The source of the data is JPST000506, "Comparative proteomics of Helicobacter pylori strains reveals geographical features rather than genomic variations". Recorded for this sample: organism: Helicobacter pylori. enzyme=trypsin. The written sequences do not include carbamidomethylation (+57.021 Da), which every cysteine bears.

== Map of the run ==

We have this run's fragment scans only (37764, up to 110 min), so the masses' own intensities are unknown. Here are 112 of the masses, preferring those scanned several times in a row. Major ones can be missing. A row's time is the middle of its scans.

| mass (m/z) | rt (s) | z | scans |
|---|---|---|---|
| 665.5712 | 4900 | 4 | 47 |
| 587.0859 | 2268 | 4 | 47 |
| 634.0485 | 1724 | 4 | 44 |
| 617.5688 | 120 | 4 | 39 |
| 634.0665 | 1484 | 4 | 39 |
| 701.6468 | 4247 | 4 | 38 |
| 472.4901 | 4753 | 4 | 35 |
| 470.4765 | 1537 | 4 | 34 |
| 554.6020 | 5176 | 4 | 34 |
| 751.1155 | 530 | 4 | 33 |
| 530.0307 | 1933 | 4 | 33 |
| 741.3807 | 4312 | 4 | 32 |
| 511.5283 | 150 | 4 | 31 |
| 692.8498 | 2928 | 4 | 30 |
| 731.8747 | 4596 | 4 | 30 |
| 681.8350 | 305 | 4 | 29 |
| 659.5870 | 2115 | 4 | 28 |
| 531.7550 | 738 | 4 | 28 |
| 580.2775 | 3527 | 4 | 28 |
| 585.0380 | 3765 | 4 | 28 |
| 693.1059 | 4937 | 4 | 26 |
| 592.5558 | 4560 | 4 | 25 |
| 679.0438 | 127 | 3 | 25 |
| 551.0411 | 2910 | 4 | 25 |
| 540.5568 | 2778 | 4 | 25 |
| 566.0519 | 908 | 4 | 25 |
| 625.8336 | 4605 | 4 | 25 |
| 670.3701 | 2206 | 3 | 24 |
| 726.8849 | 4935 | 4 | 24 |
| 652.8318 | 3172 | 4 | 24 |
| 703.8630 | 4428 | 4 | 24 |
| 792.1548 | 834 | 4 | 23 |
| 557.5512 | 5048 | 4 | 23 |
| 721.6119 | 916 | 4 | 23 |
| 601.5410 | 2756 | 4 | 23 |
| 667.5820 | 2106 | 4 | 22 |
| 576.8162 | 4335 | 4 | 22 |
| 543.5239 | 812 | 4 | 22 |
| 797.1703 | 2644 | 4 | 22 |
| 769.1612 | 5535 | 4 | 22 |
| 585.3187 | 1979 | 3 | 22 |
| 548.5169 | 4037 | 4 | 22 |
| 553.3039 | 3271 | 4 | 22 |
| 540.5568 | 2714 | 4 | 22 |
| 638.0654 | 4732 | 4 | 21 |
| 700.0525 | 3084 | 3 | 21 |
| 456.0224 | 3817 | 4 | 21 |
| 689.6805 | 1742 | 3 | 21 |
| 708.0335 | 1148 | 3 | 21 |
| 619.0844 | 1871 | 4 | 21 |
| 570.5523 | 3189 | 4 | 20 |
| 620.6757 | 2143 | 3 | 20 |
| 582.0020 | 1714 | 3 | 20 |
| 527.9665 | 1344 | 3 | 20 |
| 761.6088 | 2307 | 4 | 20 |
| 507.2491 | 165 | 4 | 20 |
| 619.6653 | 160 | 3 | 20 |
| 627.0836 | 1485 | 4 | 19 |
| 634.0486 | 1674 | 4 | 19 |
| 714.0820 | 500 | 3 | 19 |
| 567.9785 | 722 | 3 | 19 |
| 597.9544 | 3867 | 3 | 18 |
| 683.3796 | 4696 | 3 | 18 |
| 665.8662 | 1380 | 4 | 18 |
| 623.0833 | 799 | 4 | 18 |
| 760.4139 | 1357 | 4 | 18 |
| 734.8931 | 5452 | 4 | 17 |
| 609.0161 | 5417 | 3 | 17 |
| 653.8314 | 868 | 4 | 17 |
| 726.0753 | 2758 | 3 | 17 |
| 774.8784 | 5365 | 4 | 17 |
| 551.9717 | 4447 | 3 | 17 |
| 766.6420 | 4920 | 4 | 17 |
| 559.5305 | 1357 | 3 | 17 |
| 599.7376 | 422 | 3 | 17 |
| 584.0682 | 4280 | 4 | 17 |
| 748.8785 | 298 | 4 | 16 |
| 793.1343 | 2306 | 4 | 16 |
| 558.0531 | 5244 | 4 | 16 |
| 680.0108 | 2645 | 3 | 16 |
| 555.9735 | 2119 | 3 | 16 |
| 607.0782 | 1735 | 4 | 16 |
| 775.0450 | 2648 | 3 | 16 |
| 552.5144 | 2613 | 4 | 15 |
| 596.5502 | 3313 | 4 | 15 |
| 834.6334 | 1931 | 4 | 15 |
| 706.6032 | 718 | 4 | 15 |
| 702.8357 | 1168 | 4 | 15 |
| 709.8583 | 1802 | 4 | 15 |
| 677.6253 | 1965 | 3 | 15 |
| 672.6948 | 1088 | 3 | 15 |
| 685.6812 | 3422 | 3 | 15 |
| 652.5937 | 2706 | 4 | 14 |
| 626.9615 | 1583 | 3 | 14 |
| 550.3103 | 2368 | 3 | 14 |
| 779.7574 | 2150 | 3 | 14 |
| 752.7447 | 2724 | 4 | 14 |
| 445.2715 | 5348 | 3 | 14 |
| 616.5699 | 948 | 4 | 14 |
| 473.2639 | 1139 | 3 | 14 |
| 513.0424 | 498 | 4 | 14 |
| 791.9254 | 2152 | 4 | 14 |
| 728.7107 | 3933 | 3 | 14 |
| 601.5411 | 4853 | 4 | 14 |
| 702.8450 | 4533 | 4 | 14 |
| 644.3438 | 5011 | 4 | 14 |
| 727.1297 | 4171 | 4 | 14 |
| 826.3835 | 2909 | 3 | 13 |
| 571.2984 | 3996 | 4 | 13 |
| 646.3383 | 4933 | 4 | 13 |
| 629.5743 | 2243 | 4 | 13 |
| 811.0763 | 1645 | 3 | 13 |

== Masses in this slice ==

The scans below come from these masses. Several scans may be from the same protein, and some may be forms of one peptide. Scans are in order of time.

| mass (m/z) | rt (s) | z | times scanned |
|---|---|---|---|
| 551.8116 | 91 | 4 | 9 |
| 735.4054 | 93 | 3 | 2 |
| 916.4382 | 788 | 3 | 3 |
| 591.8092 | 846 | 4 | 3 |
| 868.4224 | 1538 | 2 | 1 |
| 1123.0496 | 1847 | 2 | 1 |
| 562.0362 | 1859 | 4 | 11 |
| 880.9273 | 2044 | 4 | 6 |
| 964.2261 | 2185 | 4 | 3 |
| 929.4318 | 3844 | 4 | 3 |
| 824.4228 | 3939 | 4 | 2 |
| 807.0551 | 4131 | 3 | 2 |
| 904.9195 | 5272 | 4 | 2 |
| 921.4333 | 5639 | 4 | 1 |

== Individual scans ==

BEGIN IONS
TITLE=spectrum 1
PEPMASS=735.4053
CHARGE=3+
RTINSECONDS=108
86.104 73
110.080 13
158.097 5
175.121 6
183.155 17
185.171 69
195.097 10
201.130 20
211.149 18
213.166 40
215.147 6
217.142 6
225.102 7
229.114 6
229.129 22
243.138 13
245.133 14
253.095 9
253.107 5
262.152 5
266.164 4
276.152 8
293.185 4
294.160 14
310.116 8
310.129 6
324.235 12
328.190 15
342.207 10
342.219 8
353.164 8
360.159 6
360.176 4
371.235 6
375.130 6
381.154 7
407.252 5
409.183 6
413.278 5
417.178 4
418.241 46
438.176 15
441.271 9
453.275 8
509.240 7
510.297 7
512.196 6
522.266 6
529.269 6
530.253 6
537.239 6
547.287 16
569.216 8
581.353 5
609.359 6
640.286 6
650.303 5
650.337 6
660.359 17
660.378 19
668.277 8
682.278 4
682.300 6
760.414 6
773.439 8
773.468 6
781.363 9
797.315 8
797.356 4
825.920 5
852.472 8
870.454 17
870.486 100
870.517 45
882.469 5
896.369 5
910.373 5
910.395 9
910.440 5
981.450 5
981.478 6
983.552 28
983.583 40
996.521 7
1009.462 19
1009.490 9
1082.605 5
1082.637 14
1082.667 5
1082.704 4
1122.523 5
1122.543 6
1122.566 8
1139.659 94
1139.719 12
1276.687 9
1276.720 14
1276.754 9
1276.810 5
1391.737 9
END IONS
Fragment ions:
| m/z | ion |
|---|---|
| 175.121 | y1 |
| 262.152 | y2 |
| 418.241 | y4 |
| 547.287 | y5 |
| 660.359 | y6 |
| 773.439 | y7 |
| 870.517 | y8 |
| 983.583 | y9 |
| 1082.667 | y10 |
| 1139.659 | y11 |
| 1276.754 | y12 |
| 1391.737 | y13 |
| 760.414 | y15(2+) |
| 825.920 | y16(2+) |
| 882.469 | y17(2+) |
| 996.521 | y19(2+) |
| 441.271 | b4 |
| 1122.566 | b11 |
| 529.269 | y5-18 |
| 530.253 | y5-17 |
| 413.278 | a4 |
| 310.116 | int DHG |
| 360.159 | int DLM |
| 375.130 | int MGAD |
| 381.154 | int GADH |
| 409.183 | int DHGV |
| 417.178 | int DLMG |
| 609.359 | int PIIEGV |
Proposed sequence: IVIDLMGADHGVLPIIEGVSR
Confidence: high, 99%

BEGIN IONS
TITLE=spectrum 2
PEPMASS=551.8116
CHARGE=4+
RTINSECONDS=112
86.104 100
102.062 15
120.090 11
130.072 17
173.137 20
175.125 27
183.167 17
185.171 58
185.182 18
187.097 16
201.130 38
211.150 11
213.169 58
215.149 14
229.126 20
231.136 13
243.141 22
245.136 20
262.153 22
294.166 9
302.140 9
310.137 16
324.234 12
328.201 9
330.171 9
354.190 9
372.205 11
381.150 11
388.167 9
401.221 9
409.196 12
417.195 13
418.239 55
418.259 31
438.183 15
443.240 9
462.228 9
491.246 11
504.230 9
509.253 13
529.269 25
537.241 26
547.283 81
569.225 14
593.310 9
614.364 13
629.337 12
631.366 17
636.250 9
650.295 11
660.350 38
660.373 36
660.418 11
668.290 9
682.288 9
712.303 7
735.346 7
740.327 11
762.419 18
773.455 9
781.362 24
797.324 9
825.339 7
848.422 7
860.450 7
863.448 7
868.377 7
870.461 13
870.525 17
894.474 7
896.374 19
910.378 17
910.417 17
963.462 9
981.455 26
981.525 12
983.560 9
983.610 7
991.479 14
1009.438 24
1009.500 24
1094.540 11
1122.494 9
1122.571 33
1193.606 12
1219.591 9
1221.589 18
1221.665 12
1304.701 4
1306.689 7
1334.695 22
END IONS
The same neutral mass as scan 1, at another charge and at about the same time. The peaks in common include that scan's b11, y2, y4, y5, y6 and y7.
Fragment ions:
| m/z | ion |
|---|---|
| 262.153 | y2 |
| 418.239 | y4 |
| 547.283 | y5 |
| 660.373 | y6 |
| 773.455 | y7 |
| 1122.571 | b11 |
| 1334.695 | b13 |
| 401.221 | y4-17 |
| 529.269 | y5-18 |
Proposed sequence: IVIDLMGADHGVLPIIEGVSR
Confidence: fairly high, 90%

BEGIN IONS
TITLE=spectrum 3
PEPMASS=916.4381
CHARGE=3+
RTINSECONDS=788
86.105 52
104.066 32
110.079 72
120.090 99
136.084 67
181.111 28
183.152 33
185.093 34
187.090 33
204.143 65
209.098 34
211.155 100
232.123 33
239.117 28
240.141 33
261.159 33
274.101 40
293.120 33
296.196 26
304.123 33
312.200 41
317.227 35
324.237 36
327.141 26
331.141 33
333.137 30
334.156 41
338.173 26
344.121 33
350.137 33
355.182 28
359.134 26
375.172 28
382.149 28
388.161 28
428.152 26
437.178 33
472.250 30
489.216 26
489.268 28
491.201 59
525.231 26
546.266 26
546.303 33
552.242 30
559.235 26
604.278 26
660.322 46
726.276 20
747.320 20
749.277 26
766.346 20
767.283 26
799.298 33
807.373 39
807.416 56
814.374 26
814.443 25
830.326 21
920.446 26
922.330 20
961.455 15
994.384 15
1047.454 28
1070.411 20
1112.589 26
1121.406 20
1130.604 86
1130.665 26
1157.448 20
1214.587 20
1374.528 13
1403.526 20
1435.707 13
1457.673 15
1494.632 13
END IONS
Fragment ions:
| m/z | ion |
|---|---|
| 489.268 | y5 |
| 660.322 | y7 |
| 807.416 | y8 |
| 1130.604 | y11 |
| 1070.411 | b10 |
| 1157.448 | b11 |
| 1112.589 | y11-18 |
| 749.277 | b7-18 |
Proposed sequence: ASGEYCVSTDSFVITPLIFNGGDIGK
Confidence: low, 60%

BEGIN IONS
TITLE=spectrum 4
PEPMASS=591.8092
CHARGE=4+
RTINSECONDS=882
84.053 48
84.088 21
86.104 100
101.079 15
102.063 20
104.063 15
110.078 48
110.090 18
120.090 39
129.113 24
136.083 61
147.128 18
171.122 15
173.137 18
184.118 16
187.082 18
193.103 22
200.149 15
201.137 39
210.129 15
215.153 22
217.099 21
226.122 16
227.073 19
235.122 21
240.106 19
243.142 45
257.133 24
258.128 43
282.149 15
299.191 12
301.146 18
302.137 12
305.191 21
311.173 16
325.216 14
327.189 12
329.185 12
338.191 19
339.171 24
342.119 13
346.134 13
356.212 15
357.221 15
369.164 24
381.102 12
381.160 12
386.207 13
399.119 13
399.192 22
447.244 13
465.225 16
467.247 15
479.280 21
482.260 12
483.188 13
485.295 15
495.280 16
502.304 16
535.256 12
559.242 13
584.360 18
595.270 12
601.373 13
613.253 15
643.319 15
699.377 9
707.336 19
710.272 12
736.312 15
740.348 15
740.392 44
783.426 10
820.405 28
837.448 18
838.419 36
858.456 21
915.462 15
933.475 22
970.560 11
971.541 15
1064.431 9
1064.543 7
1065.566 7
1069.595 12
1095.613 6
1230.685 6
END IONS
Fragment ions: no ion series assigned
Proposed sequence: no reliable match

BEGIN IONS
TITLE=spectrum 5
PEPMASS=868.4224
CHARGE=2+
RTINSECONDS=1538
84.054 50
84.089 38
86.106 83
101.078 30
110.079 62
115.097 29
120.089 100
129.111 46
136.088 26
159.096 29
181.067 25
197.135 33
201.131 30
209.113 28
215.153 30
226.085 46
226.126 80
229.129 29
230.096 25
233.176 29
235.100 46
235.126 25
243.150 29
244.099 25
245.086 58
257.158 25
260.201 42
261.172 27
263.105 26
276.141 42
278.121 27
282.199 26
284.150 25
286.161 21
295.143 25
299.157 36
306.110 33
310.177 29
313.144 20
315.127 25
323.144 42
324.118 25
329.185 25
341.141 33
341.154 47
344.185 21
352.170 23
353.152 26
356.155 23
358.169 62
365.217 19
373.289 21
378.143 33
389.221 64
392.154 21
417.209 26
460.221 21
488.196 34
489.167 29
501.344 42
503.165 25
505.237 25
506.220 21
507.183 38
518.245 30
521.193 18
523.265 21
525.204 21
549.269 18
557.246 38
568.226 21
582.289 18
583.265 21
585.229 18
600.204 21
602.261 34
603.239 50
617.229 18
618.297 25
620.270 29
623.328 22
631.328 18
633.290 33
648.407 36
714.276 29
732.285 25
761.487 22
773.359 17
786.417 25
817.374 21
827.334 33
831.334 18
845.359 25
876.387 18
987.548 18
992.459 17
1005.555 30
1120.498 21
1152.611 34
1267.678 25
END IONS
Fragment ions:
| m/z | ion |
|---|---|
| 260.201 | y2 |
| 501.344 | y4 |
| 648.407 | y5 |
| 761.487 | y6 |
| 1005.555 | y8 |
| 1152.611 | y9 |
| 1267.678 | y10 |
| 341.141 | b3 |
| 987.548 | y8-18 |
| 226.085 | b2-18 |
| 324.118 | b3-17 |
| 714.276 | b6-17 |
Proposed sequence: ENPQDFDELFQILK
Confidence: fairly high, 90%

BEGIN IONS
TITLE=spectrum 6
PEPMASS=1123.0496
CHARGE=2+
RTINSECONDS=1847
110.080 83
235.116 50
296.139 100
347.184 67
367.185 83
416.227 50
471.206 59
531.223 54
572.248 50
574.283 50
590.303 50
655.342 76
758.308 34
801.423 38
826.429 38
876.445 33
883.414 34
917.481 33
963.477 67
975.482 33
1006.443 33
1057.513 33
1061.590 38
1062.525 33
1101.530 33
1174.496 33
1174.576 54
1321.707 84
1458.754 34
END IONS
Fragment ions:
| m/z | ion |
|---|---|
| 1321.707 | y11 |
| 1458.754 | y12 |
| 975.482 | y16(2+) |
| 296.139 | b3 |
Proposed sequence: TGHAYAWHFLVSGWSALWR
Confidence: low, 60%

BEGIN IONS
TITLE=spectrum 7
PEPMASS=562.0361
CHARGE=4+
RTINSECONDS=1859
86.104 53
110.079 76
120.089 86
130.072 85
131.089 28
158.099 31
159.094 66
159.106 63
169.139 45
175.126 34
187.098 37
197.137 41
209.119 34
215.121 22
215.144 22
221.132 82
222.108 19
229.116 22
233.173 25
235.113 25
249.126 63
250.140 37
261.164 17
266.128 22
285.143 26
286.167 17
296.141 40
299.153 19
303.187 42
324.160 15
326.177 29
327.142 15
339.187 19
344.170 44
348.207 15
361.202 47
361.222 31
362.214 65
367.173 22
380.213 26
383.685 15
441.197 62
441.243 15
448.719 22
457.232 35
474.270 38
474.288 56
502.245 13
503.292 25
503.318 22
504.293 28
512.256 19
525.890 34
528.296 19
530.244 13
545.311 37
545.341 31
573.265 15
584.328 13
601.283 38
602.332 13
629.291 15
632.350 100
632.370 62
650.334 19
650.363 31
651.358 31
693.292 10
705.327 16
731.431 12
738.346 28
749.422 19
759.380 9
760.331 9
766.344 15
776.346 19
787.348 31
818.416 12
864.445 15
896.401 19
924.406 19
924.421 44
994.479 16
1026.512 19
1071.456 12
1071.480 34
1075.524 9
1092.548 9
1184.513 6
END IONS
Fragment ions:
| m/z | ion |
|---|---|
| 361.202 | y2 |
| 474.288 | y3 |
| 545.311 | y4 |
| 632.350 | y5 |
| 818.416 | y6 |
| 296.141 | b3 |
| 367.173 | b4 |
| 530.244 | b5 |
| 601.283 | b6 |
| 787.348 | b7 |
| 924.406 | b8 |
| 1071.480 | b9 |
| 344.170 | y2-17 |
| 528.296 | y4-17 |
| 705.327 | b13-18(2+) |
| 502.245 | a5 |
| 159.094 | imm. W |
Proposed sequence: TGHAYAWHFLVSGWSALWR
Confidence: high, 99%

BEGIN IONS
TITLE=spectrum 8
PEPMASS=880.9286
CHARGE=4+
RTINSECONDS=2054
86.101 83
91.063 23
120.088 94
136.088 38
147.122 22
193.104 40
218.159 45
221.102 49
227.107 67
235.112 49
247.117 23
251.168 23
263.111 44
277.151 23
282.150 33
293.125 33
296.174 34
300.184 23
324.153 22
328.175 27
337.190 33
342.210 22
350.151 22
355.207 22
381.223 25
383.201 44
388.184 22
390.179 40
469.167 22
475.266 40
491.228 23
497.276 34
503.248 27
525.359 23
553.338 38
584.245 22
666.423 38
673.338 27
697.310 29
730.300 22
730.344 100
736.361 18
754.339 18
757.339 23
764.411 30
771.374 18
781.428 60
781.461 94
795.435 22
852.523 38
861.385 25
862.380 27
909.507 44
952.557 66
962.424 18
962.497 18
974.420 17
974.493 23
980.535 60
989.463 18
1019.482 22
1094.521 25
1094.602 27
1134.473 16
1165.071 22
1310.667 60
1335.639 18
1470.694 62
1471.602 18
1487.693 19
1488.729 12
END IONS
Fragment ions:
| m/z | ion |
|---|---|
| 730.344 | y6 |
| 861.385 | y7 |
| 553.338 | b5 |
| 666.423 | b6 |
| 781.461 | b7 |
| 909.507 | b9 |
| 980.535 | b10 |
| 1094.602 | b11 |
| 1310.667 | b13 |
| 1470.694 | b14 |
| 1165.071 | b21(2+) |
| 247.117 | y4-17(2+) |
| 952.557 | a10 |
| 503.248 | int PEYL |
| 862.380 | y7+i |
Proposed sequence: RPSVLLDAGANTDCKPEYLIDFALMGYEYAK
Confidence: fairly high, 90%

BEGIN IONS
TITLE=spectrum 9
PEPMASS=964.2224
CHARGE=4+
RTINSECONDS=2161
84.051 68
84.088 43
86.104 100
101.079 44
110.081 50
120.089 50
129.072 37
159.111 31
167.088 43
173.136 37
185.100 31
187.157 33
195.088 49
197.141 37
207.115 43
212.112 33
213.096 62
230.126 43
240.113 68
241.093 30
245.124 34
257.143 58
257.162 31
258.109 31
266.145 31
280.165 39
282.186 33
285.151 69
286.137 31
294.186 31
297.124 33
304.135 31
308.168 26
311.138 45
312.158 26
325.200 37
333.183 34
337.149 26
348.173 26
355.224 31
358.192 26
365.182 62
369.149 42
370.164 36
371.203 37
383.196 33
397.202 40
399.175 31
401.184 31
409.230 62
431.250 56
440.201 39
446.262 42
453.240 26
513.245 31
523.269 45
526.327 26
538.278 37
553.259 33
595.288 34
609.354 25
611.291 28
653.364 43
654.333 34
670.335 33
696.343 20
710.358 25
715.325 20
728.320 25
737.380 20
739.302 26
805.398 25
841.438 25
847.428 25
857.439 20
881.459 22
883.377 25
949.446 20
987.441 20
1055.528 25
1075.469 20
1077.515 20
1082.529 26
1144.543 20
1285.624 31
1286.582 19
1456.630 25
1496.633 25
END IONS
Fragment ions: no ion series assigned
Proposed sequence: no confident match

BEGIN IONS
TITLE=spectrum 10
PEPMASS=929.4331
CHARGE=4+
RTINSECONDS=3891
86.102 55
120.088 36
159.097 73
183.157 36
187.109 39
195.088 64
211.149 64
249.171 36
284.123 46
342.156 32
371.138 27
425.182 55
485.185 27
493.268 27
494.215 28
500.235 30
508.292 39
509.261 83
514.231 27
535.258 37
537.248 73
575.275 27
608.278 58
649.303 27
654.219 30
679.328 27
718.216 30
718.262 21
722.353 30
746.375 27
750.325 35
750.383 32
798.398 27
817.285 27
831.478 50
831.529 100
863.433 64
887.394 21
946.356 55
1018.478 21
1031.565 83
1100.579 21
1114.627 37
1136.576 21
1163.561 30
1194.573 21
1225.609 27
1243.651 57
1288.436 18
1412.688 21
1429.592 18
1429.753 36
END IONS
Fragment ions:
| m/z | ion |
|---|---|
| 508.292 | y4 |
| 537.248 | b5 |
| 608.278 | b6 |
| 679.328 | b7 |
| 863.433 | b9 |
| 1163.561 | b11 |
| 1114.627 | y10-64 |
| 1429.753 | y12-64 |
Proposed sequence: DGLNHAAAIWNPEGDM(ox)GDVEIWEM(ox)AEPLLYLGR
Confidence: low, 60%

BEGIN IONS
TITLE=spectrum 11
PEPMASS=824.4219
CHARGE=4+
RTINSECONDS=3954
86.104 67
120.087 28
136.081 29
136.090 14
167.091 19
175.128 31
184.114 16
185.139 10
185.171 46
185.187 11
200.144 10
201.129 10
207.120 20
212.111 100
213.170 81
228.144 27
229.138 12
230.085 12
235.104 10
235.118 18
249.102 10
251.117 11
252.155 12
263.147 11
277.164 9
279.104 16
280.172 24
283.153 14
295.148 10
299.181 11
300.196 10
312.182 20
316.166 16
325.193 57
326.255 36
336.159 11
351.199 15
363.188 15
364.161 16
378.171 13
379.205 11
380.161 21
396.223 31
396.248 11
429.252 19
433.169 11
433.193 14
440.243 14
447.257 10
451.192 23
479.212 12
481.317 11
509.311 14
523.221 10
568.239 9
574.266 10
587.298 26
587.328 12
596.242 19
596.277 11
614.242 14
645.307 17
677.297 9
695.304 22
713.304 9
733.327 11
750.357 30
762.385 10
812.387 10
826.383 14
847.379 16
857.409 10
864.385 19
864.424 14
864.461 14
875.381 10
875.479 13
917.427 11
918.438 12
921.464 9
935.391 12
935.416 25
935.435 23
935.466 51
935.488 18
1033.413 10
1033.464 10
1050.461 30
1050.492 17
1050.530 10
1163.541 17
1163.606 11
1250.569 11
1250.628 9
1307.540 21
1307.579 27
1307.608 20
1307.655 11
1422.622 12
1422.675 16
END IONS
Fragment ions:
| m/z | ion |
|---|---|
| 587.298 | y4 |
| 750.357 | y5 |
| 935.435 | y7 |
| 1050.461 | y8 |
| 1163.541 | y9 |
| 1250.569 | y10 |
| 1307.608 | y11 |
| 1422.622 | y12 |
| 574.266 | y15(3+) |
| 917.427 | y16(2+) |
| 875.479 | b8 |
| 295.148 | y2-17 |
| 733.327 | y5-17 |
| 847.379 | y6-17 |
| 645.307 | y11-18(2+) |
| 396.223 | int PNLA |
| 447.257 | int IVSF |
Proposed sequence: LVIVSFTDYVLPNLALNDGSLDANYFQHR
Confidence: fairly high, 90%

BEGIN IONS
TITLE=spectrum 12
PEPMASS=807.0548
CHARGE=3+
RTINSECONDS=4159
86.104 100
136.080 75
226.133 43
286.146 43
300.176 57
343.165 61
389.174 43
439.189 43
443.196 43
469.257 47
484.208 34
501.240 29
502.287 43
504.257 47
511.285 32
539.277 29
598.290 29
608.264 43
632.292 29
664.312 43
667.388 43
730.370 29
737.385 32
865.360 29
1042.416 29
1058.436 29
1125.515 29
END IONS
Fragment ions: no ion series assigned
Proposed sequence: no peptide assigned

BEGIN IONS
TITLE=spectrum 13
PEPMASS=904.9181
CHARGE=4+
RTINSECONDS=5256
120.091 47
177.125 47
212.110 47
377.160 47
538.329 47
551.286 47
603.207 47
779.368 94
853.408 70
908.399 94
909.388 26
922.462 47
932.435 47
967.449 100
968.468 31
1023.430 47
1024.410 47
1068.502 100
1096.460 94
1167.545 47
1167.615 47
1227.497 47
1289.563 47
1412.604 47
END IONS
Fragment ions:
| m/z | ion |
|---|---|
| 908.399 | y7 |
| 1023.430 | y8 |
| 853.408 | b7 |
| 967.449 | b8 |
Proposed sequence: RVFYTGENEVPNFNLFDYAIGFDELDFNDR
Confidence: low, 60%

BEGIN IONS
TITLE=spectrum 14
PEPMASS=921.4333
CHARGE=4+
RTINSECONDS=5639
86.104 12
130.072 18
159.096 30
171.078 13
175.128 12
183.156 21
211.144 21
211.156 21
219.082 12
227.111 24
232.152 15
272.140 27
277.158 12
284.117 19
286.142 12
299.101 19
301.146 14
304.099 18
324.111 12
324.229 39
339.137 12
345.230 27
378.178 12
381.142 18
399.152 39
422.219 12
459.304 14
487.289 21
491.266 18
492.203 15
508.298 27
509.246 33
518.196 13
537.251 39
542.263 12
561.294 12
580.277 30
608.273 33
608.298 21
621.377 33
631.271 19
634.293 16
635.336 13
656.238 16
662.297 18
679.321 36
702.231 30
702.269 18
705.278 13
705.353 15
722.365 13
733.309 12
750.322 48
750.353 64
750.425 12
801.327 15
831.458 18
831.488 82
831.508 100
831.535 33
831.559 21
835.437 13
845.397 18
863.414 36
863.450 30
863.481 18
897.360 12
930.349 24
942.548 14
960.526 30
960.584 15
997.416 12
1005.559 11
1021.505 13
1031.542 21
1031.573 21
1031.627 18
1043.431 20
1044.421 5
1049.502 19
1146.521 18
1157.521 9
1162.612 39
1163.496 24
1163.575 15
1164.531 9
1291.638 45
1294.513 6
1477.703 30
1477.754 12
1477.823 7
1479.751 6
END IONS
Fragment ions:
| m/z | ion |
|---|---|
| 345.230 | y3 |
| 621.377 | y5 |
| 831.508 | y7 |
| 1031.573 | y9 |
| 1162.612 | y10 |
| 1477.754 | y12 |
| 286.142 | b3 |
| 537.251 | b5 |
| 608.273 | b6 |
| 679.321 | b7 |
| 750.353 | b8 |
| 863.450 | b9 |
| 1049.502 | b10 |
| 1163.575 | b11 |
| 491.266 | y4-17 |
| 942.548 | y8-18 |
| 662.297 | b7-17 |
| 1146.521 | b11-17 |
| 509.246 | a5 |
| 722.365 | a8 |
| 304.099 | int GDM |
| 324.229 | int PLL |
| 399.152 | int PEGD |
| 422.219 | int GLNH |
Proposed sequence: DGLNHAAAIWNPEGDMGDVEIWEMAEPLLYLGR
Confidence: fairly high, 90%

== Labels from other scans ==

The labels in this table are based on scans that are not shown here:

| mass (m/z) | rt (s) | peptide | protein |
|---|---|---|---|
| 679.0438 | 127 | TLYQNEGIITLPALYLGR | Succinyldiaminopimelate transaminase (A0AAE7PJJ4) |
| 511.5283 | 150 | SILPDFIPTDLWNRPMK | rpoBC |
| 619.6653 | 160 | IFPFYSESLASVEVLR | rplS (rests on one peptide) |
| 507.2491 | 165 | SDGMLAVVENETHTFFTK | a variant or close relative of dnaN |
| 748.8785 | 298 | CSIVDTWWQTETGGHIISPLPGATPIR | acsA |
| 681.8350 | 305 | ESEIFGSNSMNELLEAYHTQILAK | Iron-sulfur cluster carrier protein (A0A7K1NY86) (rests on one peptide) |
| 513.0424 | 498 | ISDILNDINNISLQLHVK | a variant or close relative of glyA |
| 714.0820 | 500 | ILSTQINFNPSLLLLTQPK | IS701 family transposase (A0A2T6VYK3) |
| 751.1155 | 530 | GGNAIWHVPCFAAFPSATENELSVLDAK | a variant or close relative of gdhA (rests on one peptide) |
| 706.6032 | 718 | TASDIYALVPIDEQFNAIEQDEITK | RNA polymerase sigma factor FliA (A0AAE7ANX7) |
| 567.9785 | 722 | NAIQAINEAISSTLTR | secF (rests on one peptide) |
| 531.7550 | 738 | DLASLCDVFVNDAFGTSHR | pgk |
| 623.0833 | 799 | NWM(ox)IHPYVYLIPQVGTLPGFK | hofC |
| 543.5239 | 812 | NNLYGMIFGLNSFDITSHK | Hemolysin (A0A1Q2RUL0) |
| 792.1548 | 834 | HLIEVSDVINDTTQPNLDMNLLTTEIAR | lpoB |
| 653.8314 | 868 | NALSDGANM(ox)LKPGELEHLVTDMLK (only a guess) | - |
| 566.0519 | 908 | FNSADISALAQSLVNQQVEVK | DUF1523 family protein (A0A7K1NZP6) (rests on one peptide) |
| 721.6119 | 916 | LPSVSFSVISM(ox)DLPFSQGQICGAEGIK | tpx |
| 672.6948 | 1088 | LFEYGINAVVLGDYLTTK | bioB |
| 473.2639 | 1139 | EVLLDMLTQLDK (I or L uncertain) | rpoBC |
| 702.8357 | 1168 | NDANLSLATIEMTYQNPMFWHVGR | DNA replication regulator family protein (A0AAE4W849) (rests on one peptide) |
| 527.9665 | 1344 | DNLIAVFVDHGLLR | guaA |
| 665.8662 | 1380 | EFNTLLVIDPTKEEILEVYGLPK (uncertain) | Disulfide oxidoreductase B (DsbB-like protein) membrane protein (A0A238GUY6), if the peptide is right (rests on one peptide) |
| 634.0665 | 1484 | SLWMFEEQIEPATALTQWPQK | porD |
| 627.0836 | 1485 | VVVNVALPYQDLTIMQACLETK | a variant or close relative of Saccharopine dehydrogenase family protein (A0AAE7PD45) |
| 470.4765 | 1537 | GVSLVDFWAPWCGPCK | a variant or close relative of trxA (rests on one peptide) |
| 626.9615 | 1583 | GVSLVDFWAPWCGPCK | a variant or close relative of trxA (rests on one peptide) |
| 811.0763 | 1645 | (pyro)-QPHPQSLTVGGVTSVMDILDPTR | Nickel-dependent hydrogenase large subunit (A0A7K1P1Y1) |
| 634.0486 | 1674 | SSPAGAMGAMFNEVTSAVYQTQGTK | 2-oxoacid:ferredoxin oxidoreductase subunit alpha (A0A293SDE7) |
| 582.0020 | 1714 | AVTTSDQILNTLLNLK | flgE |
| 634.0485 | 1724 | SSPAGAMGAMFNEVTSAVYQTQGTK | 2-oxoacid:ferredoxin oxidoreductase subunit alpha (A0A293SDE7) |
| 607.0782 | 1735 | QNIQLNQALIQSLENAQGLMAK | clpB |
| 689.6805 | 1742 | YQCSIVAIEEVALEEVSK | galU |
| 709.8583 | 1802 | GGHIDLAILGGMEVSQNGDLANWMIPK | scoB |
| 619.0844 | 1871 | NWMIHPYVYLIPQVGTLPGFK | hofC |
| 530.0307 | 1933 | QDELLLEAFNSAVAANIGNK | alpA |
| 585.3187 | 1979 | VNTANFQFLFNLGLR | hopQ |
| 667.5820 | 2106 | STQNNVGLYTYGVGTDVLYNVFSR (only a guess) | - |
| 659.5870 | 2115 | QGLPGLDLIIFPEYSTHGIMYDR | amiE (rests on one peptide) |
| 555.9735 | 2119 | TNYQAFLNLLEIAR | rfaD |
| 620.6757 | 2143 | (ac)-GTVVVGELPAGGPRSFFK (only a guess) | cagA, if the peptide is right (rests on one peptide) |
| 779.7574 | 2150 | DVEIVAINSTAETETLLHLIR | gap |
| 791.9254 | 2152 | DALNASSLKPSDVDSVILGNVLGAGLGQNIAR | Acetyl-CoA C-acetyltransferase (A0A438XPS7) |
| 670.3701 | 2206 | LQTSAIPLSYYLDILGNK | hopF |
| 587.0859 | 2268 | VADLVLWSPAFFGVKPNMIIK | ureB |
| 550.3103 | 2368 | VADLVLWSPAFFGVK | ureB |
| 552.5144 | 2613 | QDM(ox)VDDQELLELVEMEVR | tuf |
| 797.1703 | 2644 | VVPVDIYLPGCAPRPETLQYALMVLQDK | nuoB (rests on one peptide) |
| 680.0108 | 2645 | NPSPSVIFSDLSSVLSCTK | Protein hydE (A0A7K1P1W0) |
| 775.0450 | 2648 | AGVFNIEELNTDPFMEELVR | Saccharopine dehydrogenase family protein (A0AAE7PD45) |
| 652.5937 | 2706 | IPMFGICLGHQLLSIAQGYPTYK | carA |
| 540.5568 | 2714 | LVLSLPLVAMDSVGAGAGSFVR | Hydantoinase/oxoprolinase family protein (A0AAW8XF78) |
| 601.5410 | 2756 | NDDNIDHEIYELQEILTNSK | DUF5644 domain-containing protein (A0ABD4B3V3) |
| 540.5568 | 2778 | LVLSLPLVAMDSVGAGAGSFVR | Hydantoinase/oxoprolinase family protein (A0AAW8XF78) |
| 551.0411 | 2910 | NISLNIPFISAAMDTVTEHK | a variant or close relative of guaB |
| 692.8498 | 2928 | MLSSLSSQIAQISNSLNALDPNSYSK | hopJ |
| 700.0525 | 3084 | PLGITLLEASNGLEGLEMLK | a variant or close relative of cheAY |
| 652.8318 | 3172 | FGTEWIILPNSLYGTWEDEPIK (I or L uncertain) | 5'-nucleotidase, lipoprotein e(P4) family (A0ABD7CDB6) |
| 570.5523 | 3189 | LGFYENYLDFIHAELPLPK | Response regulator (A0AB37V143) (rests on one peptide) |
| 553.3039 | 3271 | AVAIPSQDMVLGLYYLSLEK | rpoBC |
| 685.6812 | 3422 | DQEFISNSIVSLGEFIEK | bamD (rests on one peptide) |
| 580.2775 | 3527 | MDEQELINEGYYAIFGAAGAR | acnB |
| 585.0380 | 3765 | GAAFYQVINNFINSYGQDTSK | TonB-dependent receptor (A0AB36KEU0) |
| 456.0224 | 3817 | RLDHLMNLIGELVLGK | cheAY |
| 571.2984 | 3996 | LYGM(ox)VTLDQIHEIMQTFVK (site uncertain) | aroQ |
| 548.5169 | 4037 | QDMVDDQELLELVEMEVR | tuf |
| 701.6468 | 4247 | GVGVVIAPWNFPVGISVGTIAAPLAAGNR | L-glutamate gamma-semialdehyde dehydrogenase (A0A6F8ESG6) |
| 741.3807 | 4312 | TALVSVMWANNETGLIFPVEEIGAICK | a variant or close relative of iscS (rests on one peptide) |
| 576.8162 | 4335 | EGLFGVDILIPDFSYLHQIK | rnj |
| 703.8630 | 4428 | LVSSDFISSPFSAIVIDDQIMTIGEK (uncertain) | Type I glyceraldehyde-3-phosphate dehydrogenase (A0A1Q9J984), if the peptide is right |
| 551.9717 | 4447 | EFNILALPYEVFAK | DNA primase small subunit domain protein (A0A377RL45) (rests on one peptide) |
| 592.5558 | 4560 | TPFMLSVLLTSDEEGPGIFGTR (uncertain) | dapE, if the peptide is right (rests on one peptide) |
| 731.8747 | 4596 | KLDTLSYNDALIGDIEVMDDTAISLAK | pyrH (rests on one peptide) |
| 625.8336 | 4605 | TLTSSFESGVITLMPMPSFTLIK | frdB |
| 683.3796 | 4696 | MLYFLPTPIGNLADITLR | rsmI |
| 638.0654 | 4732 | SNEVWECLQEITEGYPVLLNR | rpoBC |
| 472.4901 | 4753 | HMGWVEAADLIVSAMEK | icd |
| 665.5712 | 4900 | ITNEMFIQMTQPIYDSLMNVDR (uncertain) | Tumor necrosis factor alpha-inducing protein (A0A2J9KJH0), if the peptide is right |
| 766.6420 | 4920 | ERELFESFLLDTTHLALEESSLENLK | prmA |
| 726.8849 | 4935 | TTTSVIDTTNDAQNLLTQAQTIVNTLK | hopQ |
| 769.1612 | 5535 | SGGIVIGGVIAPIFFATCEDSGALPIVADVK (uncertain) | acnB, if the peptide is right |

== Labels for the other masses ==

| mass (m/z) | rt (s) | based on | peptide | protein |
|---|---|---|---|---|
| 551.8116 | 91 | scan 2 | IVIDLMGADHGVLPIIEGVSR | a variant or close relative of plsX |
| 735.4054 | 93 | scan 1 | IVIDLMGADHGVLPIIEGVSR | a variant or close relative of plsX |
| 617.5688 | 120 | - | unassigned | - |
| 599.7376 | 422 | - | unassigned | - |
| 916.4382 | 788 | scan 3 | ASGEYCVSTDSFVITPLIFNGGDIGK (uncertain) | Hydrogenase assembly protein HupF (A0A1A9H6L5), if the peptide is right |
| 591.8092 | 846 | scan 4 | unassigned | - |
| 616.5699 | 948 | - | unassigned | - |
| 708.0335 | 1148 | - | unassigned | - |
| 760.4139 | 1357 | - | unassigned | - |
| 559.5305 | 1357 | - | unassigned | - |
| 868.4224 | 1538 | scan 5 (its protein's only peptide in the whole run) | ENPQDFDELFQILK | Uncharacterized protein (A0AAE7P6L3) (rests on one peptide) |
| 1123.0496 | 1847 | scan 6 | TGHAYAWHFLVSGWSALWR (uncertain) | Acetone carboxylase subunit alpha (A0ABD6HIV7), if the peptide is right |
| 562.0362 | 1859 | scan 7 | TGHAYAWHFLVSGWSALWR | Acetone carboxylase subunit alpha (A0ABD6HIV7) |
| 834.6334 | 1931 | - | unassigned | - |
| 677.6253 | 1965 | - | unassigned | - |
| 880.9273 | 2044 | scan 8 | RPSVLLDAGANTDCKPEYLIDFALMGYEYAK | plsX |
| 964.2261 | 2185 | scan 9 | unassigned | - |
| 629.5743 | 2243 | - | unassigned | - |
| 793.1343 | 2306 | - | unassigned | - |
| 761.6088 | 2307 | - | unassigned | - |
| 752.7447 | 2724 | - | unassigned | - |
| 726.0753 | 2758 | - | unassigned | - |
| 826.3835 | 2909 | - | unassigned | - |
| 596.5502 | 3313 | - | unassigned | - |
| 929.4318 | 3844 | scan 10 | DGLNHAAAIWNPEGDM(ox)GDVEIWEM(ox)AEPLLYLGR (uncertain) | Acetone carboxylase subunit alpha (A0ABD6HIV7), if the peptide is right |
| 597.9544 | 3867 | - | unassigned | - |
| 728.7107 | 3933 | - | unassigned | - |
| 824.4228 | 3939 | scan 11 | LVIVSFTDYVLPNLALNDGSLDANYFQHR | Lipoprotein (A0AB37V165) |
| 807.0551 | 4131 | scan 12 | unassigned | - |
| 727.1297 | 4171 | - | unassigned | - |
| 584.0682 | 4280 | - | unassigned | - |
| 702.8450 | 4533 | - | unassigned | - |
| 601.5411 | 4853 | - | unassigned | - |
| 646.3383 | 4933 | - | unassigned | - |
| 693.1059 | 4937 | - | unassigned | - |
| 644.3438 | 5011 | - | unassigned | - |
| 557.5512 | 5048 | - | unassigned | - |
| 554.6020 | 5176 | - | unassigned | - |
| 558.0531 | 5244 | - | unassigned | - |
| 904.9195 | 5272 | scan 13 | RVFYTGENEVPNFNLFDYAIGFDELDFNDR (uncertain) | fucTa, if the peptide is right |
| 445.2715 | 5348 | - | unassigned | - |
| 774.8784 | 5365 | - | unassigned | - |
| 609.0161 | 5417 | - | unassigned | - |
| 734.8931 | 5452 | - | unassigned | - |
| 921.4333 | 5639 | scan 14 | DGLNHAAAIWNPEGDMGDVEIWEMAEPLLYLGR | Acetone carboxylase subunit alpha (A0ABD6HIV7) |

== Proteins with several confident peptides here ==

- Scans 1, 2 and 8: 2 peptides of Phosphate acyltransferase (plsX, O24993) or of its close relatives.
- Scans 7 and 14: 2 peptides of Acetone carboxylase subunit alpha (F7209_03990, A0ABD6HIV7). These scans cover residues 382-400 and 457-489 of its 765 residues. Scans 6 and 10 may belong here too.